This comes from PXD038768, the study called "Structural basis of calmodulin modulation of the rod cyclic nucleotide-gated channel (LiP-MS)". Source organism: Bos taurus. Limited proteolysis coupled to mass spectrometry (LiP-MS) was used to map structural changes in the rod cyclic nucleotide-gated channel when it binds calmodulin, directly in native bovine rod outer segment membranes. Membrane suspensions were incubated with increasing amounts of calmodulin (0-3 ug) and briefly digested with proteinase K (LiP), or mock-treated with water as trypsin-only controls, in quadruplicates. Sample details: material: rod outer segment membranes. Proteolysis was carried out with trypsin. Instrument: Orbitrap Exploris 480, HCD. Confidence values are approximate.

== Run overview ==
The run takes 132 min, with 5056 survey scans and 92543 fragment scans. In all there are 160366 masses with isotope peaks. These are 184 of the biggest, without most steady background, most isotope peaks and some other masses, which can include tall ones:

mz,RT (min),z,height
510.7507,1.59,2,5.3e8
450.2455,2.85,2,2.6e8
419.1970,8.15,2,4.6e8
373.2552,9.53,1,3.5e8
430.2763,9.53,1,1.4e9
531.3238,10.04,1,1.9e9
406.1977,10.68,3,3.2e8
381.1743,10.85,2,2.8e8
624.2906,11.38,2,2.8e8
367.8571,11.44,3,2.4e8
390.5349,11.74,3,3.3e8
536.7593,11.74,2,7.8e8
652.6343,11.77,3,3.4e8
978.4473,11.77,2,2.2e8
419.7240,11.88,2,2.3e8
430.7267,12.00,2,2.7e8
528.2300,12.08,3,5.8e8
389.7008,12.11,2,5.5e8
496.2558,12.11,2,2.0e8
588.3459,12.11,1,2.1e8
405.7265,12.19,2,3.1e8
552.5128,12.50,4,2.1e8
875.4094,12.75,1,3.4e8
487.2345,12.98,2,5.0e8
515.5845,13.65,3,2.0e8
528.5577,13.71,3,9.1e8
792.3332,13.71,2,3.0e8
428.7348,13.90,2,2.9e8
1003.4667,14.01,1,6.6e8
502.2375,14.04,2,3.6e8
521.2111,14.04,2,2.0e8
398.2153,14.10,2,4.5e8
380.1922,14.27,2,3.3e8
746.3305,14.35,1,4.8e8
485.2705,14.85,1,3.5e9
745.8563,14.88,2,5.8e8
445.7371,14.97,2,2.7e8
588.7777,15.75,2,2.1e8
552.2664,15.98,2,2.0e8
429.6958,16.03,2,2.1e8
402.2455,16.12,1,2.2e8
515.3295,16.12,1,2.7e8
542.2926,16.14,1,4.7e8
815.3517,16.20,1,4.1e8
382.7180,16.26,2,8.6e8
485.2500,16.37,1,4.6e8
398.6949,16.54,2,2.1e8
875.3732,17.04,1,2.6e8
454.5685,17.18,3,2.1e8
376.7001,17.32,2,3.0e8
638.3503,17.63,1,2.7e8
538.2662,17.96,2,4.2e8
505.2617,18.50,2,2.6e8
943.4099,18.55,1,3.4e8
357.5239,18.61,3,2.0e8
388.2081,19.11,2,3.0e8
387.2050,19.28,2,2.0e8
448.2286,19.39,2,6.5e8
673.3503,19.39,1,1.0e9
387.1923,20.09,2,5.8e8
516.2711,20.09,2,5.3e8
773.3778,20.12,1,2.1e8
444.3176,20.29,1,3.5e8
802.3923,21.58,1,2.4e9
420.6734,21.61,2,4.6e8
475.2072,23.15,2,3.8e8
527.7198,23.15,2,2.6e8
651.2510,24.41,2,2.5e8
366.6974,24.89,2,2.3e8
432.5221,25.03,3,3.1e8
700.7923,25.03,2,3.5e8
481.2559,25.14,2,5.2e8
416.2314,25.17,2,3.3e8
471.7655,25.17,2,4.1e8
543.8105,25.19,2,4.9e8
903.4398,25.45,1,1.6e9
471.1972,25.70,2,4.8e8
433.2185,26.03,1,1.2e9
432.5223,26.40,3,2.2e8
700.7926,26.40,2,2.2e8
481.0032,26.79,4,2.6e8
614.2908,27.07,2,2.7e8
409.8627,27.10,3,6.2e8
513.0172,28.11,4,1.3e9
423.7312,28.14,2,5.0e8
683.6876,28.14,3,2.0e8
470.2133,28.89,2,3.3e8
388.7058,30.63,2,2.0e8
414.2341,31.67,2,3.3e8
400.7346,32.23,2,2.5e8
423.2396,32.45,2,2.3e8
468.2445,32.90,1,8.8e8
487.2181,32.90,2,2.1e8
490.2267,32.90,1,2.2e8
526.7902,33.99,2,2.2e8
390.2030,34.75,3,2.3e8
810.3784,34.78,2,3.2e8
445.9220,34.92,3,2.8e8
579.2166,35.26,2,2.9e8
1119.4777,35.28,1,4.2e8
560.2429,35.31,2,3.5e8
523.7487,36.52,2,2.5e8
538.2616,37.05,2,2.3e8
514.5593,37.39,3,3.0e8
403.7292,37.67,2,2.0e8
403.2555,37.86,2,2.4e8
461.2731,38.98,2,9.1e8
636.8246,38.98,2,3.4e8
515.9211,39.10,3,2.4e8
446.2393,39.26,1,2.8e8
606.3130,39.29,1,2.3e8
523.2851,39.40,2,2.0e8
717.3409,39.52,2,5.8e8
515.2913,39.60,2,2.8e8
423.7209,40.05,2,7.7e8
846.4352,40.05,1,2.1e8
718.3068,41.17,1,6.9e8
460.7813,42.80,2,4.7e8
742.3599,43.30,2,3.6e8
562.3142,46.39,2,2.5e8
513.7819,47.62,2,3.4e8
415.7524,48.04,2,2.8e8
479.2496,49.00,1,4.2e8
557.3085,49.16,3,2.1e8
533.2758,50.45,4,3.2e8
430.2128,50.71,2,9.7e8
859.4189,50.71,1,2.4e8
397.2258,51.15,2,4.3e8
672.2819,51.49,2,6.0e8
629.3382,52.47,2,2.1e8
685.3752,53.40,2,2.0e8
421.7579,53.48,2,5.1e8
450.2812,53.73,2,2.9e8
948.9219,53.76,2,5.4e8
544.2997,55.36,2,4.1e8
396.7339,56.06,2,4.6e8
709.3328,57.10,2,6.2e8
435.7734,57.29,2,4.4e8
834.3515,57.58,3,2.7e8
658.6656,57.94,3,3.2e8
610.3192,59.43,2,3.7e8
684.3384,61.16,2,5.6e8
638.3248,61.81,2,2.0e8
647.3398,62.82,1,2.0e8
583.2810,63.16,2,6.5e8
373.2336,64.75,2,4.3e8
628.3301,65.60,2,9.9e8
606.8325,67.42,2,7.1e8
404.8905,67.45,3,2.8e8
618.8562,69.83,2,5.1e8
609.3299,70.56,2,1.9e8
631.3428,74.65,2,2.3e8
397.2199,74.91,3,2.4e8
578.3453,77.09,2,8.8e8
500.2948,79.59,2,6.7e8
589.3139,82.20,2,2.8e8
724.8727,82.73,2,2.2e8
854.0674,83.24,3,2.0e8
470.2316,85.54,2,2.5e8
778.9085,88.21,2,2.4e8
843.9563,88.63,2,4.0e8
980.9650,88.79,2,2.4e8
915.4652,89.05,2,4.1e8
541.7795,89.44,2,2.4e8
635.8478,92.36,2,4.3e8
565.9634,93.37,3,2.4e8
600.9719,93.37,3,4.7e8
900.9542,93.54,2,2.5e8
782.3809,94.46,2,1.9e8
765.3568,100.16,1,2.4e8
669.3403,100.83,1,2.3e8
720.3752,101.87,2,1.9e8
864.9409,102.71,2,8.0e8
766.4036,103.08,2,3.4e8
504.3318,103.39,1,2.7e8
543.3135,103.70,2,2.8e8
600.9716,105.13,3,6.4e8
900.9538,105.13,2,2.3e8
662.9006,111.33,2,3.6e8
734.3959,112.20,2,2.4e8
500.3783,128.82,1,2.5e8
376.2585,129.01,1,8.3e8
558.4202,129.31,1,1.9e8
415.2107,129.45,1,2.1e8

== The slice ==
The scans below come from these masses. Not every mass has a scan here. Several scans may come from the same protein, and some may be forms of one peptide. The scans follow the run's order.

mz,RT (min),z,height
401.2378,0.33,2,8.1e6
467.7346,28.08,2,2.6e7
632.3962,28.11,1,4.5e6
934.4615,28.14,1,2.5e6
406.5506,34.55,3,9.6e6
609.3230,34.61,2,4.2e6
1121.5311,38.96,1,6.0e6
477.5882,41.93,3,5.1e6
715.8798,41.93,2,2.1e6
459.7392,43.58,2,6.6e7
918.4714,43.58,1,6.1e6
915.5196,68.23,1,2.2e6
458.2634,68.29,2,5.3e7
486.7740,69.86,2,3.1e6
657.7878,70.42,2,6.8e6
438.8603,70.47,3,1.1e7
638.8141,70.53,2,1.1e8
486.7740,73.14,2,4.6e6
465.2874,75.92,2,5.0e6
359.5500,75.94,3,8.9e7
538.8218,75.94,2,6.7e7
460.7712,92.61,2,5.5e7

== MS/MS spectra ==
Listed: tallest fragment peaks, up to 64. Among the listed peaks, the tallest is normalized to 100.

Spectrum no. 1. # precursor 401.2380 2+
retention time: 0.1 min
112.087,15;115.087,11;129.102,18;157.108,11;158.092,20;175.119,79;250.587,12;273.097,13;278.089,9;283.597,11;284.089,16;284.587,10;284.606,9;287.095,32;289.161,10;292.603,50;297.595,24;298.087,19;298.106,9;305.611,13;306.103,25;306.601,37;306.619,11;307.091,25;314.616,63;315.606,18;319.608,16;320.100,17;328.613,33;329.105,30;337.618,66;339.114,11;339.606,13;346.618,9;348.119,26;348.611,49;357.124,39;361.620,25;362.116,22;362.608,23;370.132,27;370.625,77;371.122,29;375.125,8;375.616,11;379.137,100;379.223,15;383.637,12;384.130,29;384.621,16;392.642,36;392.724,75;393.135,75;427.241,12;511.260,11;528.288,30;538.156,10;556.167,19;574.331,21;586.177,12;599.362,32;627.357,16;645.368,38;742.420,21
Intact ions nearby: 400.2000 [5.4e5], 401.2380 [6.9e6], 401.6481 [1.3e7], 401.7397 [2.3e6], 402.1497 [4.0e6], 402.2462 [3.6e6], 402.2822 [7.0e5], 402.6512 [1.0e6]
Explained peaks: y1 175.119; y5 574.331; y6 645.368; b4 427.241; b5 528.288; b6 627.357; y1-H2O 157.108; y1-NH3 158.092; b5-NH3 511.260; a6 599.362; precursor-NH3^2+ 392.724; immonium R-NH3 112.087
Peptide call: RAAQTVR (high)
Source protein: Retinal-specific phospholipid-transporting ATPase ABCA4 (ABCA4, F1MWM0)

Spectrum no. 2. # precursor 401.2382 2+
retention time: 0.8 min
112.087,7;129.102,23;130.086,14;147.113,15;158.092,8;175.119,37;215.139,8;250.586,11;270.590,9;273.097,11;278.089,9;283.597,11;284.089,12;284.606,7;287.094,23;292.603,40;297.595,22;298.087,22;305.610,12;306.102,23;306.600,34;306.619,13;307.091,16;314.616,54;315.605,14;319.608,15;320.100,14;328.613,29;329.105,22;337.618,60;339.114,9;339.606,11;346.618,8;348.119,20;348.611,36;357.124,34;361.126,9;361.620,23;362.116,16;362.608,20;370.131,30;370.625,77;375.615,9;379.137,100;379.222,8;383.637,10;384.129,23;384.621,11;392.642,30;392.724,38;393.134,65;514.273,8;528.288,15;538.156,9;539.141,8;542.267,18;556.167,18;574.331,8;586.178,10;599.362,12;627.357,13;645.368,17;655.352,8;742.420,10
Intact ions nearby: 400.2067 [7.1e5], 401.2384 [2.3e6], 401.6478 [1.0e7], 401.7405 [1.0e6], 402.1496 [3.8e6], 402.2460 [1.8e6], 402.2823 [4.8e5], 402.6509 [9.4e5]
Same precursor as scan 1. Shared peaks include scan 1's b5, b6, y1, y5 and y6.
Explained peaks: y1 175.119; y5 574.331; y6 645.368; b5 528.288; b6 627.357; y1-NH3 158.092; a6 599.362; precursor-NH3^2+ 392.724; immonium R-NH3 112.087
Peptide call: RAAQTVR (fairly high)
Source protein: Retinal-specific phospholipid-transporting ATPase ABCA4 (ABCA4, F1MWM0)

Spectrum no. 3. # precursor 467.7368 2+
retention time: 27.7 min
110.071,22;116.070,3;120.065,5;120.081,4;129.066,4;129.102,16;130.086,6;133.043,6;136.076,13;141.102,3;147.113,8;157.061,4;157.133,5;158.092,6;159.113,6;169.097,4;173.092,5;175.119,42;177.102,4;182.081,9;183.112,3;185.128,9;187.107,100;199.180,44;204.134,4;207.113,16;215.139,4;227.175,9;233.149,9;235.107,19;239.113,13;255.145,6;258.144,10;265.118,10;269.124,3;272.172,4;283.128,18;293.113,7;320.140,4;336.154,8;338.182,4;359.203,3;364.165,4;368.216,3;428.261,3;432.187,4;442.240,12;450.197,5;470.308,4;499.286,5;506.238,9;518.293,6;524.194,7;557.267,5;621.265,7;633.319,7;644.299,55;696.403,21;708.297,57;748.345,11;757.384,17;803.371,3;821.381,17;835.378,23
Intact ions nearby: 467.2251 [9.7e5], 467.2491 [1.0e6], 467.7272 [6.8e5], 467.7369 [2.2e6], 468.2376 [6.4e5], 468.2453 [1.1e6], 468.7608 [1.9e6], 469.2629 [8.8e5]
Explained peaks: y1 175.119; y2 272.172; y3 359.203; y4 506.238; y5 621.265; y6 708.297; y7 821.381; b2 227.175; y1-NH3 158.092; y2-NH3 255.145; y4-CH4SO 442.240; y5-CH4SO 557.267; y6-CH4SO 644.299; y7-CH4SO 757.384; y7-H2O 803.371; a2 199.180
Peptide call: ILSDM(ox)SPR (high)
Source protein: Retinal-specific phospholipid-transporting ATPase ABCA4 (ABCA4, F1MWM0)

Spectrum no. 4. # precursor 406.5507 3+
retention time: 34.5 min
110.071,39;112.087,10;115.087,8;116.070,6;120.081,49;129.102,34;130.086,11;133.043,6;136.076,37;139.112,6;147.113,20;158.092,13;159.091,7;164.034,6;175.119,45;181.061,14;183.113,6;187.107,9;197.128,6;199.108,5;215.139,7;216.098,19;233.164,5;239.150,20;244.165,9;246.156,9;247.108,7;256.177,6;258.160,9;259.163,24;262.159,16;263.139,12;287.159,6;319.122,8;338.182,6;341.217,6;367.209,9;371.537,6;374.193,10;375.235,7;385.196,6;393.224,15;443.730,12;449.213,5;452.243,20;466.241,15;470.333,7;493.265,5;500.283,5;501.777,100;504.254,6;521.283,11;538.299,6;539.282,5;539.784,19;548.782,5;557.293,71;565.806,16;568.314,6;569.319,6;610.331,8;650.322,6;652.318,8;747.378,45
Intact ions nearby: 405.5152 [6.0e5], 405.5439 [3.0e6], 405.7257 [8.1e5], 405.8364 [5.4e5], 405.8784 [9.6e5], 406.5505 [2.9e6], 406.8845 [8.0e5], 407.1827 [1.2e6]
Explained peaks: y1 175.119; y2 246.156; y3 393.224; y4 521.283; y5 650.322; y6 747.378; y6^2+ 374.193; y7^2+ 452.243; y8^2+ 501.777; y9^2+ 565.806; b2 216.098; b5 568.314; y1-NH3 158.092; y4-NH3 504.254; y7-NH3^2+ 443.730; y8-NH3^2+ 493.265; y9-NH3^2+ 557.293; int VR 256.177; immonium R-NH3 112.087; immonium F 120.081
Peptide call: SQVRPEQFAR (high)
Source protein: Retinal-specific phospholipid-transporting ATPase ABCA4 (ABCA4, F1MWM0)

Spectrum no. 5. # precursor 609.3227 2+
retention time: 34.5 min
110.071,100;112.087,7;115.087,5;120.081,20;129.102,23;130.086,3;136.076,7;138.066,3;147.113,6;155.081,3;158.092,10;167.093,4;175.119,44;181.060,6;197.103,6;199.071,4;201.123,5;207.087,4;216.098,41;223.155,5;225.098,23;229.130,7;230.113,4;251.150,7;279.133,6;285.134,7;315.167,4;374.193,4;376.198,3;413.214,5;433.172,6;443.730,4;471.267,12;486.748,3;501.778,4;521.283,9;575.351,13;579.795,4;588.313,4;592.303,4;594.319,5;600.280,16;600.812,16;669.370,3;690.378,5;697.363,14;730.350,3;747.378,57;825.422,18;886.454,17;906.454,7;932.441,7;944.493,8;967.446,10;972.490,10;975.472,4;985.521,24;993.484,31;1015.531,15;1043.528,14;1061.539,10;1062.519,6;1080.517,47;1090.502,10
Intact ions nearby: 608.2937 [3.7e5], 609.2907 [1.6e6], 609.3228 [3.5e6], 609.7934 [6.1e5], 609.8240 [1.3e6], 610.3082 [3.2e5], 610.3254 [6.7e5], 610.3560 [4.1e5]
Same neutral mass as scan 4, at another charge and at about the same time. The peaks in common include that scan's b2, y1, y4, y6, y6^2+ and y8^2+.
Explained peaks: y1 175.119; y4 521.283; y6 747.378; y6^2+ 374.193; y8^2+ 501.778; b2 216.098; b3 315.167; b4 471.267; b6 697.363; b7 825.422; b7^2+ 413.214; b8 972.490; b8^2+ 486.748; b9 1043.528; y1-NH3 158.092; y2-NH3 229.130; y3-NH3 376.198; y6-NH3 730.350; y7-NH3 886.454; y7-NH3^2+ 443.730; y8-NH3 985.521; b2-NH3 199.071; a6 669.370; a8 944.493; a9 1015.531; precursor-NH3^2+ 600.812; immonium R-NH3 112.087; immonium F 120.081
Peptide call: SQVRPEQFAR (high)
Source protein: Retinal-specific phospholipid-transporting ATPase ABCA4 (ABCA4, F1MWM0)

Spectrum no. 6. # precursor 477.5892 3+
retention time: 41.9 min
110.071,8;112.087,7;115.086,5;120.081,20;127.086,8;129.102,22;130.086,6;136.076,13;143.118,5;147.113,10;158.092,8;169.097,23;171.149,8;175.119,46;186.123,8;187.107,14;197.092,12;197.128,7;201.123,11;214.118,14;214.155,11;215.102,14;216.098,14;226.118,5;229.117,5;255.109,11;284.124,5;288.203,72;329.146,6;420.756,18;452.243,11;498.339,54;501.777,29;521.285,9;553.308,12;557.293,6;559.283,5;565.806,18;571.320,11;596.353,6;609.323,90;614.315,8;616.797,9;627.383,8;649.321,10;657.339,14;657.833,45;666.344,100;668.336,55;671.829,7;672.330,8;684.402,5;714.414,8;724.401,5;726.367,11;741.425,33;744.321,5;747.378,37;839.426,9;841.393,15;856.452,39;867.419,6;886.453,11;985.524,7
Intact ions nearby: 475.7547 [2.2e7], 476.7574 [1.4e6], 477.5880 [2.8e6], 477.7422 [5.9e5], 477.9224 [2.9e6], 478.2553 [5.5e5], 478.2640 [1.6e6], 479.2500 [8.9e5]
Relative to scan 5, this peptide measures about 213.11 Da heavier. Shared peaks include that scan's y1, y4, y6 and y8^2+.
Explained peaks: y1 175.119; y4 521.285; y6 747.378; y7^2+ 452.243; y8^2+ 501.777; y9^2+ 565.806; y10^2+ 609.323; y11^2+ 666.344; b2 214.118; y1-NH3 158.092; y7-NH3 886.453; y8-NH3 985.524; y9-NH3^2+ 557.293; y11-H2O^2+ 657.339; y11-NH3^2+ 657.833; b2-NH3 197.092; b3-NH3 284.124; a2 186.123; int SQ 216.098; immonium R-NH3 112.087; immonium F 120.081
Peptide call: VNSQVRPEQFAR (high)
Source protein: Retinal-specific phospholipid-transporting ATPase ABCA4 (ABCA4, F1MWM0)

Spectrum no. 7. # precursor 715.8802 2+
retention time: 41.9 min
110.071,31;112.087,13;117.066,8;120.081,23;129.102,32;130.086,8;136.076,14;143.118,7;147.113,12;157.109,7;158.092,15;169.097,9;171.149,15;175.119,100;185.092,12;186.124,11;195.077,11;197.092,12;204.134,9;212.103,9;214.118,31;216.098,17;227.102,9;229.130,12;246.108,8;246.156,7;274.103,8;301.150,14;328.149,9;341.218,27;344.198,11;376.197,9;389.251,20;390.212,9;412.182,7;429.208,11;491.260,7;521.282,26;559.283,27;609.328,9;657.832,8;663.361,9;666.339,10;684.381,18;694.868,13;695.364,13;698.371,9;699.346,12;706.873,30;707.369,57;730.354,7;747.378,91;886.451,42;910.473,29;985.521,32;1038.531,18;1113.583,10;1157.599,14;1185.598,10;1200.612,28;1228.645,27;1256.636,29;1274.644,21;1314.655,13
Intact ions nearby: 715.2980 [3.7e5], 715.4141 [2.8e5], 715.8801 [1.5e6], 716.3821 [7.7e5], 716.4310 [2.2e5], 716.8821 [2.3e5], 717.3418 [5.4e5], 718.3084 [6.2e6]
Same neutral mass as scan 6, in a different charge state and at about the same time. The peaks in common include that scan's b2, y1, y4, y6, y10^2+ and y11^2+.
Explained peaks: y1 175.119; y2 246.156; y4 521.282; y6 747.378; y10^2+ 609.328; y11^2+ 666.339; b2 214.118; b3 301.150; b4 429.208; b6 684.381; b8 910.473; b9 1038.531; b10 1185.598; b11 1256.636; y1-H2O 157.109; y1-NH3 158.092; y2-NH3 229.130; y3-NH3 376.197; y6-NH3 730.354; y7-NH3 886.451; y8-NH3 985.521; y9-NH3 1113.583; y10-NH3 1200.612; y11-NH3 1314.655; y11-NH3^2+ 657.832; b2-NH3 197.092; b4-NH3 412.182; a2 186.124; a10 1157.599; a11 1228.645; precursor-H2O^2+ 706.873; precursor-NH3^2+ 707.369; int SQ 216.098; int PE 227.102; immonium R-NH3 112.087; immonium F 120.081
Peptide call: VNSQVRPEQFAR (high)
Source protein: Retinal-specific phospholipid-transporting ATPase ABCA4 (ABCA4, F1MWM0)

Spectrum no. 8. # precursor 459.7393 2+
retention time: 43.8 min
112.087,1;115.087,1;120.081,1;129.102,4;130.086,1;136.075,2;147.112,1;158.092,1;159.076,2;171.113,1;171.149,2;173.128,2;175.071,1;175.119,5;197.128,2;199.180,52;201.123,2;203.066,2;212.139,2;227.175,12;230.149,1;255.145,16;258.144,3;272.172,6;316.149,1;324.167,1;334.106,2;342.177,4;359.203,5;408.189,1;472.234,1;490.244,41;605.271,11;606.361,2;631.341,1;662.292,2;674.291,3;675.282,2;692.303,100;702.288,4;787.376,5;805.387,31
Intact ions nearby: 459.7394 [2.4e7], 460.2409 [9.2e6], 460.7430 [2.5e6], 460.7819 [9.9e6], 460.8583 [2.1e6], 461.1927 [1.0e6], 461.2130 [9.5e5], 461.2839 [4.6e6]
Compared with scan 3, the neutral mass is about 16.00 Da lighter. The peaks in common include scan 3's b2, y1, y2 and y3. Moved by the same mass: scan 3's y4 to 490.244, y5 to 605.271, y6 to 692.303, y7 to 805.387.
Explained peaks: y1 175.119; y2 272.172; y3 359.203; y4 490.244; y5 605.271; y6 692.303; y7 805.387; b2 227.175; y1-NH3 158.092; y2-NH3 255.145; y3-NH3 342.177; y4-H2O 472.234; y6-H2O 674.291; y6-NH3 675.282; y7-H2O 787.376; a2 199.180; int LS-CO 173.128; int SD-CO 175.071; int LS 201.123; int SD 203.066; int LSD 316.149; int SDM 334.106; immonium R-NH3 112.087
Peptide call: ILSDMSPR (high)
Source protein: Retinal-specific phospholipid-transporting ATPase ABCA4 (ABCA4, F1MWM0)

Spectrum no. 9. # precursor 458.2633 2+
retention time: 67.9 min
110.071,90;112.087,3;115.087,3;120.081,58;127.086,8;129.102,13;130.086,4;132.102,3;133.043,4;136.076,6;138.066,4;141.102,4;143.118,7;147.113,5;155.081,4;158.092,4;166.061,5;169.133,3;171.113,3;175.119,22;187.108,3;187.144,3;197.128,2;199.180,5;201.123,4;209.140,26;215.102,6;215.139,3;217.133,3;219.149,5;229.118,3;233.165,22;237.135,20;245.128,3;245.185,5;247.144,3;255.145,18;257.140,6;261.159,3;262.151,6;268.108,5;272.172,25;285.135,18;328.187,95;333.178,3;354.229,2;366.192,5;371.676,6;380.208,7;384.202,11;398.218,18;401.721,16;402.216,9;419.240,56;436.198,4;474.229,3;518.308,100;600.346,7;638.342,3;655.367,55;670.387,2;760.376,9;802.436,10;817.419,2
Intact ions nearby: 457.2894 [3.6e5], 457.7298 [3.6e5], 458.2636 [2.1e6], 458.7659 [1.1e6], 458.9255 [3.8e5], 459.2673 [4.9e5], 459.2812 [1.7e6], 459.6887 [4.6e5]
Explained peaks: y1 175.119; y2 272.172; y3 419.240; y4 518.308; y5 655.367; y5^2+ 328.187; y6 802.436; y6^2+ 401.721; b2 261.159; b3 398.218; y1-NH3 158.092; y2-NH3 255.145; y3-NH3 402.216; y5-NH3 638.342; b3-H2O 380.208; a2 233.165; int HV-CO 209.140; int FP-CO 217.133; int VF-CO 219.149; int HV 237.135; int FP 245.128; int VF 247.144; int FH-CO 257.140; int FH 285.135; int FHV 384.202; immonium H 110.071; immonium R-NH3 112.087; immonium F 120.081
Peptide call: LFHVFPR (high)
Source protein: Retinal-specific phospholipid-transporting ATPase ABCA4 (ABCA4, F1MWM0)

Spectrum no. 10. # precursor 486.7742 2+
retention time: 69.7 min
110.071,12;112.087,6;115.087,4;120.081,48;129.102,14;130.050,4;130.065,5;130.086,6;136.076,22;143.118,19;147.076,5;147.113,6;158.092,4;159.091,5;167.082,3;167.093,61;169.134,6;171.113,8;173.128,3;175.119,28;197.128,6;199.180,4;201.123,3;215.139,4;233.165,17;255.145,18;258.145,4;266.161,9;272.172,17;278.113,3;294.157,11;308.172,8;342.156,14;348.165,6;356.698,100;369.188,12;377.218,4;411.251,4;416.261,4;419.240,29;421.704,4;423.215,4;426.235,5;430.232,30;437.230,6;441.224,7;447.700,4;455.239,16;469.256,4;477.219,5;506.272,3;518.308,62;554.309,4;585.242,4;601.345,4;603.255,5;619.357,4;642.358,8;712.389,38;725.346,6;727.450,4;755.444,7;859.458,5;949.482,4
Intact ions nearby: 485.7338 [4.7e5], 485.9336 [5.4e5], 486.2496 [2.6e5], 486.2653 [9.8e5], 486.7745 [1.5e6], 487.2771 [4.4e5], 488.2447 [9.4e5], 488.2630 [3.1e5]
Relative to scan 9, this peptide measures about 57.02 Da heavier. The peaks in common include that scan's y1, y2, y3 and y4. Moved by the same mass, divided by the ion's charge: that scan's b3 to 455.239, y5 to 712.389, y5^2+ to 356.698, y6 to 859.458, y6^2+ to 430.232.
Explained peaks: y1 175.119; y2 272.172; y3 419.240; y4 518.308; y5 712.389; y5^2+ 356.698; y6 859.458; y6^2+ 430.232; b3 455.239; b4 554.309; y1-NH3 158.092; y2-NH3 255.145; b3-H2O 437.230; a2 233.165; int H(cam)V-CO 266.161; int H(cam)V 294.157; int FH(cam) 342.156; int FH(cam)V 441.224; immonium H 110.071; immonium R-NH3 112.087; immonium F 120.081
Peptide call: LFH(cam)VFPR (fairly high)
Source protein: Retinal-specific phospholipid-transporting ATPase ABCA4 (ABCA4, F1MWM0)

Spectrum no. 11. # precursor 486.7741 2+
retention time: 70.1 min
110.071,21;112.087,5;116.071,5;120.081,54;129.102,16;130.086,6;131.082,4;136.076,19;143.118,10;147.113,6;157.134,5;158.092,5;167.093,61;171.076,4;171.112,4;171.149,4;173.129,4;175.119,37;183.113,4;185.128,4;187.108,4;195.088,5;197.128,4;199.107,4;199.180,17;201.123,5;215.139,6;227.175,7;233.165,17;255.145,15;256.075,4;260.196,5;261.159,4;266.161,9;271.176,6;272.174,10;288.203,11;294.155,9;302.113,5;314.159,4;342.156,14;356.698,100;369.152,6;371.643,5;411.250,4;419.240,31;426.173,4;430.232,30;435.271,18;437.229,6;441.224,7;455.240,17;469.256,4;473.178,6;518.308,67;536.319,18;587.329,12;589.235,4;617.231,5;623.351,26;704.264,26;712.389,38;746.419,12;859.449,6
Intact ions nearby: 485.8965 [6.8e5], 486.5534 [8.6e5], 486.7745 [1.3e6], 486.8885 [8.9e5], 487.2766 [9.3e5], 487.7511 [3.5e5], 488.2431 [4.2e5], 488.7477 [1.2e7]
The same precursor as scan 10 and at about the same time. Shared peaks include scan 10's y1, y2, y3, y4, y5, y5^2+, y6 and y6^2+.
Explained peaks: y1 175.119; y2 272.174; y3 419.240; y4 518.308; y5 712.389; y5^2+ 356.698; y6 859.449; y6^2+ 430.232; b2 261.159; b3 455.240; y1-NH3 158.092; y2-NH3 255.145; b3-H2O 437.229; a2 233.165; int H(cam)V-CO 266.161; int H(cam)V 294.155; int FH(cam)-CO 314.159; int FH(cam) 342.156; int FH(cam)V 441.224; immonium H 110.071; immonium R-NH3 112.087; immonium F 120.081
Peptide call: LFH(cam)VFPR (fairly high)
Source protein: Retinal-specific phospholipid-transporting ATPase ABCA4 (ABCA4, F1MWM0)

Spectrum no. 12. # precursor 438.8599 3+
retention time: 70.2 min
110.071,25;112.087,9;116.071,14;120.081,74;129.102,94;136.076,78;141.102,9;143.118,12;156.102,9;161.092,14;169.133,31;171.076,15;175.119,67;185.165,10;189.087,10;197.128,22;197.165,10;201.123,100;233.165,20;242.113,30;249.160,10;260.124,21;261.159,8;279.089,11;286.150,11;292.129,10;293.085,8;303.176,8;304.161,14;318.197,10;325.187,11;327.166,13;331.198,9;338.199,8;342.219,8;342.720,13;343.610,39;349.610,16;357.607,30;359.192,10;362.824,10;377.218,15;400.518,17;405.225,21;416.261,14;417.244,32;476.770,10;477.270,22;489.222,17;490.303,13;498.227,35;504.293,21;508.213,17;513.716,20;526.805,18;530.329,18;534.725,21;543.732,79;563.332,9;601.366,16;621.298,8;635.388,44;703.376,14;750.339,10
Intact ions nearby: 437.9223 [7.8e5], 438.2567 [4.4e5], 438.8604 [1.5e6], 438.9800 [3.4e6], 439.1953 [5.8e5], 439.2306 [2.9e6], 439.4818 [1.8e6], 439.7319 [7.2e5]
Explained peaks: y1 175.119; y2 304.161; y3 417.244; y4 530.329; y5 601.366; y8^2+ 508.213; y9^2+ 543.732; y9^3+ 362.824; y10^3+ 400.518; y2-H2O 286.150; y6-H2O 750.339; y9-H2O^2+ 534.725; a2 201.123; immonium R-NH3 112.087
Peptide call: DIAC(cam)SEALLER plus a calcium ion in place of two protons (+37.947 Da), site not determined (fairly high)
Source protein: Retinal-specific phospholipid-transporting ATPase ABCA4 (ABCA4, F1MWM0)

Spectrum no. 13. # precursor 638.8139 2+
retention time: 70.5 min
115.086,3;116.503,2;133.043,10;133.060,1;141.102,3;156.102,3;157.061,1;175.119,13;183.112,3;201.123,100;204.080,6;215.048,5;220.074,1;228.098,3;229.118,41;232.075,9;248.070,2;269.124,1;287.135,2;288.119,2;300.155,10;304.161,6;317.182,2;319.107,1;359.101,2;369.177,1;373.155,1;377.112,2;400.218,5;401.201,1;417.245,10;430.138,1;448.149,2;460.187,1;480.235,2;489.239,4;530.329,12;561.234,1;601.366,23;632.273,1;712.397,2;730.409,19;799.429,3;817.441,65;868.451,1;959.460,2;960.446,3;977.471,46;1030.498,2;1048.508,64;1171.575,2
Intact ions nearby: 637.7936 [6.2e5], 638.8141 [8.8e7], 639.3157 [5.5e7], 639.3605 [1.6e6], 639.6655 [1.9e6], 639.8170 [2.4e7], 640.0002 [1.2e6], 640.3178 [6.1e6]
Relative to scan 12, the neutral mass is about 37.94 Da lighter. Recurring here: that scan's y1, y2, y3, y4 and y5. Moved by the same mass, divided by the ion's charge: scan 12's y8^2+ to 489.239.
Explained peaks: y1 175.119; y2 304.161; y3 417.245; y4 530.329; y5 601.366; y6 730.409; y7 817.441; y8 977.471; y8^2+ 489.239; y9 1048.508; b2 229.118; b3 300.155; b4 460.187; y2-NH3 287.135; y3-NH3 400.218; y6-H2O 712.397; y7-H2O 799.429; y8-H2O 959.460; y8-NH3 960.446; y8-H2O^2+ 480.235; y9-H2O 1030.498; a2 201.123; int AC(cam)-CO 204.080; int C(cam)S-CO 220.074; int AC(cam) 232.075; int C(cam)S 248.070; int SEA 288.119; int AC(cam)S 319.107; int C(cam)SE-H2O 359.101; int C(cam)SE 377.112; int SEAL 401.201; int AC(cam)SE 448.149; immonium C(cam) 133.043
Peptide call: DIAC(cam)SEALLER (high)
Source protein: Retinal-specific phospholipid-transporting ATPase ABCA4 (ABCA4, F1MWM0)

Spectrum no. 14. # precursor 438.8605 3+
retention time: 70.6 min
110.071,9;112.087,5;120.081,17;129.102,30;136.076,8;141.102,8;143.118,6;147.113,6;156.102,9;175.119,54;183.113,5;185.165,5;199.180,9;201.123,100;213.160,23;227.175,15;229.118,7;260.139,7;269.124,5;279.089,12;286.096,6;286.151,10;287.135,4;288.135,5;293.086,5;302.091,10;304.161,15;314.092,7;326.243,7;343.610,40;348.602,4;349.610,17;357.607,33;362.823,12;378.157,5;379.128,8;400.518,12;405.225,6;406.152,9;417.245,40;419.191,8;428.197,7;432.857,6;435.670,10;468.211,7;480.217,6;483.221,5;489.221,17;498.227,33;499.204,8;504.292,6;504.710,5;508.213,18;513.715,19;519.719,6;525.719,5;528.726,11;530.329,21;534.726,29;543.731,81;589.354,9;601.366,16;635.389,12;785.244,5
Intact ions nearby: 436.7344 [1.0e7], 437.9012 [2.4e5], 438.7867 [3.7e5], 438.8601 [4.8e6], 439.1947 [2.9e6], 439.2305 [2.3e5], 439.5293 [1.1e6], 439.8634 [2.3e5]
Same precursor as scan 12 and at about the same time. The peaks in common include scan 12's y2, y3, y4, y5, y8^2+, y9^2+, y9^3+ and y10^3+.
Explained peaks: y1 175.119; y2 304.161; y3 417.245; y4 530.329; y5 601.366; y7^2+ 428.197; y8^2+ 508.213; y9^2+ 543.731; y9^3+ 362.823; y10^3+ 400.518; b2 229.118; b7 785.244; y2-H2O 286.151; y2-NH3 287.135; y7-H2O^2+ 419.191; y8-H2O^2+ 499.204; y9-H2O^2+ 534.726; a2 201.123; precursor-H2O^3+ 432.857; int LL-CO 199.180; int LL 227.175; immonium R-NH3 112.087
Peptide call: DIAC(cam)SEALLER, carrying a calcium ion in place of two protons (+37.947 Da) at an undetermined site (fairly high)
Source protein: Retinal-specific phospholipid-transporting ATPase ABCA4 (ABCA4, F1MWM0)

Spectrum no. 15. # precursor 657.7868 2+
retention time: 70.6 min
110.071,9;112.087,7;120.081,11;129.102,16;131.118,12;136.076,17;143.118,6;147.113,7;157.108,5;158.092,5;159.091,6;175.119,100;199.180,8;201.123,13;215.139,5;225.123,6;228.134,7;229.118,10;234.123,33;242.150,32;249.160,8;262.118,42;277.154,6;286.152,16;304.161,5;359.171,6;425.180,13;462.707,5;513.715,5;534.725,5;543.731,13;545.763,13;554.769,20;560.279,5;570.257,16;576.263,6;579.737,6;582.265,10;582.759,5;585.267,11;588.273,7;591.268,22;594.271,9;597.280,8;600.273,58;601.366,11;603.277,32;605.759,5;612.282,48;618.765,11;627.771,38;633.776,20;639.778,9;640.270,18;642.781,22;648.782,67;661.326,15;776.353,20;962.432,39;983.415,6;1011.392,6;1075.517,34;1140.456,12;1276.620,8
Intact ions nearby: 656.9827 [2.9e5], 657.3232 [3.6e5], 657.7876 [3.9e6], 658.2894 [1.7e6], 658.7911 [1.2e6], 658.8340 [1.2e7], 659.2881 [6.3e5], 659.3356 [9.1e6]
Explained peaks: no ion series assigned
Peptide call: unknown

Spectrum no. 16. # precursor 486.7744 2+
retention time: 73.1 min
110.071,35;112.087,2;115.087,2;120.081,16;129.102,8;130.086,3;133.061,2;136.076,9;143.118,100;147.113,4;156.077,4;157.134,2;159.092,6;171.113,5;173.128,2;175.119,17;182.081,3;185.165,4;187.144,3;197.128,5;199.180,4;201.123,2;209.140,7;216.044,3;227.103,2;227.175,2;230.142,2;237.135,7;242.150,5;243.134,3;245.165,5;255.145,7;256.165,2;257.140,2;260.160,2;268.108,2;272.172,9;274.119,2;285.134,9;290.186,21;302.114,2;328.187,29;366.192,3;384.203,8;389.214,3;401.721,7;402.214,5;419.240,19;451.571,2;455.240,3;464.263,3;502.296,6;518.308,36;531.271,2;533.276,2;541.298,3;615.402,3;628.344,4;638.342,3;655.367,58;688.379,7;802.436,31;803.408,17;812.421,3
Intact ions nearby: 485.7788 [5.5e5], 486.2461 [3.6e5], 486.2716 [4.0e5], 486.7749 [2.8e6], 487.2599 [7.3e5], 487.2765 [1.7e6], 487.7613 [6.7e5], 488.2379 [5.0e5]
The same precursor as scan 10, but 3 min later. A modification may sit on another residue here, which would move the fragments between the two sites. Recurring here: scan 10's b3, y1, y2, y3 and y4.
Explained peaks: y1 175.119; y2 272.172; y3 419.240; y4 518.308; y5 655.367; y5^2+ 328.187; y6 802.436; y6^2+ 401.721; b1 171.113; b3 455.240; y2-NH3 255.145; y3-NH3 402.214; y5-NH3 638.342; a1 143.118; a2 290.186; int HV-CO 209.140; int HV 237.135; int FH-CO 257.140; int FH 285.134; int FHV 384.203; int FHVF 531.271; immonium H 110.071; immonium R-NH3 112.087; immonium F 120.081
Peptide call: (cam)-LFHVFPR (fairly high)
Source protein: Retinal-specific phospholipid-transporting ATPase ABCA4 (ABCA4, F1MWM0)

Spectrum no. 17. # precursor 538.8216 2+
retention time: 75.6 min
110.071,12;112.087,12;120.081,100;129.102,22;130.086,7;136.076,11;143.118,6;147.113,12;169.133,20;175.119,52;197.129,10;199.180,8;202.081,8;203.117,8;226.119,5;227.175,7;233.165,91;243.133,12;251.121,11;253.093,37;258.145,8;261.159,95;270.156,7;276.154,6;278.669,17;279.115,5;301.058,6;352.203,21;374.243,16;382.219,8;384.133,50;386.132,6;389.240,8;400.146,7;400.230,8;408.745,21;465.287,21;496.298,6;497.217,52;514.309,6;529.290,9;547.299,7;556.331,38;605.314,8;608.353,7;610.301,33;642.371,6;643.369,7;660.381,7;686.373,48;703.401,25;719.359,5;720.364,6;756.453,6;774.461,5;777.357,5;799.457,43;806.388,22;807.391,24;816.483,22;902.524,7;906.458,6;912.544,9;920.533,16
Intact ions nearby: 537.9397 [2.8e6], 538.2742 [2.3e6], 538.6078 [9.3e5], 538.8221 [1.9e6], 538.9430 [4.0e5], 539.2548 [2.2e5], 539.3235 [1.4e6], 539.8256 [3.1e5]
Explained peaks: y1 175.119; y4 556.331; y4^2+ 278.669; y5 703.401; y5^2+ 352.203; y6 816.483; y6^2+ 408.745; y7^2+ 465.287; b2 261.159; b3 374.243; b7 902.524; y4-NH3^2+ 270.156; y5-NH3 686.373; y6-NH3 799.457; y6-NH3^2+ 400.230; y7-NH3 912.544; a2 233.165; int LI-CO 199.180; int PQ 226.119; int LI 227.175; int PQR 382.219; int FPQR 529.290; immonium R-NH3 112.087; immonium F 120.081
Peptide call: FLIFPQRR (fairly high)
Source protein: Retinal-specific phospholipid-transporting ATPase ABCA4 (ABCA4, F1MWM0)
Probably co-isolated: DHMLIPVSNSELEK (3+, m/z 537.94): y1 147.113; b2 253.093; y2 276.154; b3 384.133; y3 389.240; b4 497.217; y5 605.314; b5 610.301; y6 719.359; y7 806.388

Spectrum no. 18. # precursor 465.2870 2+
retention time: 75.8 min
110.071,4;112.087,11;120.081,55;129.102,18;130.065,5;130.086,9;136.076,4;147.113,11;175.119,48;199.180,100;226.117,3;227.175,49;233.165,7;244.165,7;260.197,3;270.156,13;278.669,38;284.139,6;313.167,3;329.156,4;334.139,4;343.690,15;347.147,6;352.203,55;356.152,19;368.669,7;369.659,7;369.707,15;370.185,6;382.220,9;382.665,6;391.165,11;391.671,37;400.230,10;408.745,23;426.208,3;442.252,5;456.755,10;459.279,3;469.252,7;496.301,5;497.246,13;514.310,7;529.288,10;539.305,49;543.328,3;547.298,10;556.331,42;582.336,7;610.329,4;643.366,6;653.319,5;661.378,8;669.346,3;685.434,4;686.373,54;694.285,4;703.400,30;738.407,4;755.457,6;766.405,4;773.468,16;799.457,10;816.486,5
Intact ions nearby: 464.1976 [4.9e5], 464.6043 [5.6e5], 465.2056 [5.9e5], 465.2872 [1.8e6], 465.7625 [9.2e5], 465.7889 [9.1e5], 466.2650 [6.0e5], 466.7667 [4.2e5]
Against scan 17, this peptide measures about 147.07 Da lighter. The two peak together, so the shorter may have broken off the longer in the ion source. The peaks in common include scan 17's y1, y4, y4^2+, y5, y5^2+, y6 and y6^2+. Moved by the same mass: that scan's b3 to 227.175 (b2 here), b7 to 755.457 (b6 here).
Explained peaks: y1 175.119; y3 459.279; y4 556.331; y4^2+ 278.669; y5 703.400; y5^2+ 352.203; y6 816.486; y6^2+ 408.745; b2 227.175; b6 755.457; y3-NH3 442.252; y4-NH3 539.305; y4-NH3^2+ 270.156; y5-NH3 686.373; y5-NH3^2+ 343.690; y6-NH3 799.457; y6-NH3^2+ 400.230; a2 199.180; int PQ 226.117; int PQR 382.220; int FPQR 529.288; immonium R-NH3 112.087; immonium F 120.081
Peptide call: LIFPQRR (high)
Source protein: Retinal-specific phospholipid-transporting ATPase ABCA4 (ABCA4, F1MWM0)

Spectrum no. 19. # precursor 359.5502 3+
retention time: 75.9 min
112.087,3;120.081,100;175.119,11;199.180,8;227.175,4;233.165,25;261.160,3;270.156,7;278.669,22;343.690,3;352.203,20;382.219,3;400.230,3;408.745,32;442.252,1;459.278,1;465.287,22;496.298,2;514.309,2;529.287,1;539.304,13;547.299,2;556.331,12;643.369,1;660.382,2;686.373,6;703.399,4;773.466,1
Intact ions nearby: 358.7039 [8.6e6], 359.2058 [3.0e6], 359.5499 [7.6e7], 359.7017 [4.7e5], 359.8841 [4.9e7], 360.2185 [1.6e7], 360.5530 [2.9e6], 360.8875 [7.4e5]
Same neutral mass as scan 17, in a different charge state and at about the same time. Recurring here: that scan's b2, y1, y4, y4^2+, y5, y5^2+, y6^2+ and y7^2+.
Explained peaks: y1 175.119; y3 459.278; y4 556.331; y4^2+ 278.669; y5 703.399; y5^2+ 352.203; y6^2+ 408.745; y7^2+ 465.287; b2 261.160; y3-NH3 442.252; y4-NH3 539.304; y4-NH3^2+ 270.156; y5-NH3 686.373; y5-NH3^2+ 343.690; y6-NH3^2+ 400.230; a2 233.165; int LI-CO 199.180; int LI 227.175; int PQR 382.219; int FPQR 529.287; immonium R-NH3 112.087; immonium F 120.081
Peptide call: FLIFPQRR (high)
Source protein: Retinal-specific phospholipid-transporting ATPase ABCA4 (ABCA4, F1MWM0)

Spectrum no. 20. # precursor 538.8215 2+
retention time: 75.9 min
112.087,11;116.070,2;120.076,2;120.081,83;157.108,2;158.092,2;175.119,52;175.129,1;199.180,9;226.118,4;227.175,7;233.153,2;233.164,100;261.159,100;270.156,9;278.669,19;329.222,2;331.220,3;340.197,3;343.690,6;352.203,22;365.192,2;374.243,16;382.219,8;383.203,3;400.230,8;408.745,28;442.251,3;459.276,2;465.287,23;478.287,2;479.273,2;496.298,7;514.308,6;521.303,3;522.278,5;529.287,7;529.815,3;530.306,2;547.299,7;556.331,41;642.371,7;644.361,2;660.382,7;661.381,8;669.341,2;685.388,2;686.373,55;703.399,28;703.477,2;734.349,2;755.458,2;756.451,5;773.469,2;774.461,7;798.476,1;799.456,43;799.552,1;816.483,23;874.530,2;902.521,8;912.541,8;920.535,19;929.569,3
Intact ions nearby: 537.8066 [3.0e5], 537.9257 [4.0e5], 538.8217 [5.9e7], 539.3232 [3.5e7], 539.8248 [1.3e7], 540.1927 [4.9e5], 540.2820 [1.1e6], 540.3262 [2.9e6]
The same precursor as scan 17 and at about the same time. Recurring here: scan 17's y1, y4, y4^2+, y5, y5^2+, y6, y6^2+ and y7^2+.
Explained peaks: y1 175.119; y2 331.220; y3 459.276; y4 556.331; y4^2+ 278.669; y5 703.399; y5^2+ 352.203; y6 816.483; y6^2+ 408.745; y7 929.569; y7^2+ 465.287; b2 261.159; b3 374.243; b7 902.521; y1-H2O 157.108; y1-NH3 158.092; y3-NH3 442.251; y4-NH3^2+ 270.156; y5-NH3 686.373; y5-NH3^2+ 343.690; y6-NH3 799.456; y6-NH3^2+ 400.230; y7-NH3 912.541; a2 233.164; a7 874.530; precursor-H2O^2+ 529.815; precursor-NH3^2+ 530.306; int LI-CO 199.180; int PQ 226.118; int LI 227.175; int PQR 382.219; int FPQR 529.287; immonium R-NH3 112.087; immonium F 120.081
Peptide call: FLIFPQRR (high)
Source protein: Retinal-specific phospholipid-transporting ATPase ABCA4 (ABCA4, F1MWM0)

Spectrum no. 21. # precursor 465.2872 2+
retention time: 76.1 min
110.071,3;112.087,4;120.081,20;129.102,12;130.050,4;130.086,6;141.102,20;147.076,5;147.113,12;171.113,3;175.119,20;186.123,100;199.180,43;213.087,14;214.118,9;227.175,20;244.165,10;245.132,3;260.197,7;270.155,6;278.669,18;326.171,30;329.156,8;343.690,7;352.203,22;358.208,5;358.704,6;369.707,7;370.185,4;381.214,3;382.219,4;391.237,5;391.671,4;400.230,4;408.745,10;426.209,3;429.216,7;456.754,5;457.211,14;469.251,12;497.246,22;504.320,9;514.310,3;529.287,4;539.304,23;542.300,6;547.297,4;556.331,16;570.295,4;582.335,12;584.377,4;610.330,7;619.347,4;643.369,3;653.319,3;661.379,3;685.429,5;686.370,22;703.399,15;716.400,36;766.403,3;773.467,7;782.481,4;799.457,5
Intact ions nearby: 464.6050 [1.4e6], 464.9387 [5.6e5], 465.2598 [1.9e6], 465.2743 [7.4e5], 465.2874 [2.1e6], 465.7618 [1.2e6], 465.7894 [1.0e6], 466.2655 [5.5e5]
The same precursor as scan 18 and at about the same time. Recurring here: scan 18's b2, y1, y4, y4^2+, y5, y5^2+ and y6^2+.
Explained peaks: y1 175.119; y4 556.331; y4^2+ 278.669; y5 703.399; y5^2+ 352.203; y6^2+ 408.745; b2 227.175; y4-NH3 539.304; y4-NH3^2+ 270.155; y5-NH3 686.370; y5-NH3^2+ 343.690; y6-NH3 799.457; y6-NH3^2+ 400.230; a2 199.180; int PQR 382.219; int FPQR 529.287; immonium R-NH3 112.087; immonium F 120.081
Peptide call: LIFPQRR (fairly high)
Source protein: Retinal-specific phospholipid-transporting ATPase ABCA4 (ABCA4, F1MWM0)

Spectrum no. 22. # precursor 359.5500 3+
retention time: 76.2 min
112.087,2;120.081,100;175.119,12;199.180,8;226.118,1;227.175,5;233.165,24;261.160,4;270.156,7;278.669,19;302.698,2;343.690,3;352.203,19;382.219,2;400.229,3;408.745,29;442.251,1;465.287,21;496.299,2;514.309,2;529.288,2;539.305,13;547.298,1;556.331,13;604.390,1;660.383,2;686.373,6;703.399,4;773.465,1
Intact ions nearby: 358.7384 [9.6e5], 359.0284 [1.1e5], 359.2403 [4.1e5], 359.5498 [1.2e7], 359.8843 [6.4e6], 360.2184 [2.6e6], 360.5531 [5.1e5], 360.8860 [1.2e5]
Same neutral mass as scan 20, in a different charge state and at about the same time. Recurring here: that scan's b2, y1, y4, y4^2+, y5, y5^2+, y6^2+ and y7^2+.
Explained peaks: y1 175.119; y4 556.331; y4^2+ 278.669; y5 703.399; y5^2+ 352.203; y6^2+ 408.745; y7^2+ 465.287; b2 261.160; y3-NH3 442.251; y4-NH3 539.305; y4-NH3^2+ 270.156; y5-NH3 686.373; y5-NH3^2+ 343.690; y6-NH3^2+ 400.229; a2 233.165; int LI-CO 199.180; int PQ 226.118; int LI 227.175; int PQR 382.219; int FPQR 529.288; immonium R-NH3 112.087; immonium F 120.081
Peptide call: FLIFPQRR (high)
Source protein: Retinal-specific phospholipid-transporting ATPase ABCA4 (ABCA4, F1MWM0)

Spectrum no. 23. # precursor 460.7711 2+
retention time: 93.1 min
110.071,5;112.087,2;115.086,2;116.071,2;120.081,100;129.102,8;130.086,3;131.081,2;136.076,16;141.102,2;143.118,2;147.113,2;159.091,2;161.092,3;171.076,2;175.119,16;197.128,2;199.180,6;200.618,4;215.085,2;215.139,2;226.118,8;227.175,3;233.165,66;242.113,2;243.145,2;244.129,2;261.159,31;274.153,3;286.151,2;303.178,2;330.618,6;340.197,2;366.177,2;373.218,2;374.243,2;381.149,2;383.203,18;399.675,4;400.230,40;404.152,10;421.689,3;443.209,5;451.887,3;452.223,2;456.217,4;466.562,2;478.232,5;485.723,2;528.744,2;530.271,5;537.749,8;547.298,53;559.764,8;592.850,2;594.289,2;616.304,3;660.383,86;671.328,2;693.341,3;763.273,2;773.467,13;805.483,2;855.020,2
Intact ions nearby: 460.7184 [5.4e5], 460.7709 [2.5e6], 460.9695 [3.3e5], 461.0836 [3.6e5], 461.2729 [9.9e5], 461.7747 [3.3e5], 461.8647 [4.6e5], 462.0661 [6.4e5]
Relative to scan 22, the neutral mass is about 156.10 Da lighter. Shared peaks include scan 22's b2 and y1. Moved by the same mass, divided by the ion's charge: scan 22's y4 to 400.230 (y3 here), y5 to 547.298 (y4 here), y5^2+ to 274.153 (y4^2+ here).
Explained peaks: y1 175.119; y2 303.178; y3 400.230; y4 547.298; y4^2+ 274.153; y5 660.383; y6 773.467; b2 261.159; b3 374.243; y2-NH3 286.151; y3-NH3 383.203; y4-NH3 530.271; a2 233.165; int LI-CO 199.180; int PQ 226.118; int LI 227.175; immonium R-NH3 112.087; immonium F 120.081
Peptide call: FLIFPQR (fairly high)
Source protein: Retinal-specific phospholipid-transporting ATPase ABCA4 (ABCA4, F1MWM0)

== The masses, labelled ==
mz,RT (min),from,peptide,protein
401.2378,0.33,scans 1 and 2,RAAQTVR,ABCA4
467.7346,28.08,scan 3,ILSDM(ox)SPR,ABCA4
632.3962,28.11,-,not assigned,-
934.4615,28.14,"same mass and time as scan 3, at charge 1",ILSDM(ox)SPR,ABCA4
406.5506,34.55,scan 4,SQVRPEQFAR,ABCA4
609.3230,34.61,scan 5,SQVRPEQFAR,ABCA4
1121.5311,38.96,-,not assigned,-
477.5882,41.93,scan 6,VNSQVRPEQFAR,ABCA4
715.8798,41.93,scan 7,VNSQVRPEQFAR,ABCA4
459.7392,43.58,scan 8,ILSDMSPR,ABCA4
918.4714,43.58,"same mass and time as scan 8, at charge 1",ILSDMSPR,ABCA4
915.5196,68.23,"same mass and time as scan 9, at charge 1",LFHVFPR,ABCA4
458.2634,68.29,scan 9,LFHVFPR,ABCA4
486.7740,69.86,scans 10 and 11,LFH(cam)VFPR,ABCA4
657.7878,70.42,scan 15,not assigned,-
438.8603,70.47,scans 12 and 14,"DIAC(cam)SEALLER plus a calcium ion in place of two protons (+37.947 Da), site not determined",ABCA4
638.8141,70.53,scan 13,DIAC(cam)SEALLER,ABCA4
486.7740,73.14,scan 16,(cam)-LFHVFPR,ABCA4
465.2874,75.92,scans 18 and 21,LIFPQRR,ABCA4
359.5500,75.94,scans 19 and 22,FLIFPQRR,ABCA4
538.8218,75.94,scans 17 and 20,FLIFPQRR,ABCA4
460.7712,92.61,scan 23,FLIFPQR,ABCA4

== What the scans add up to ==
- Scans 1, 2, 3, 4, 5, 6, 7, 8, 9, 10, 11, 12, 13, 14, 16, 17, 18, 19, 20, 21, 22 and 23: 9 peptides of Retinal-specific phospholipid-transporting ATPase ABCA4 (ABCA4, F1MWM0). These scans cover residues 182-193, 202-226, 253-259 and 276-283 of its 2281 residues.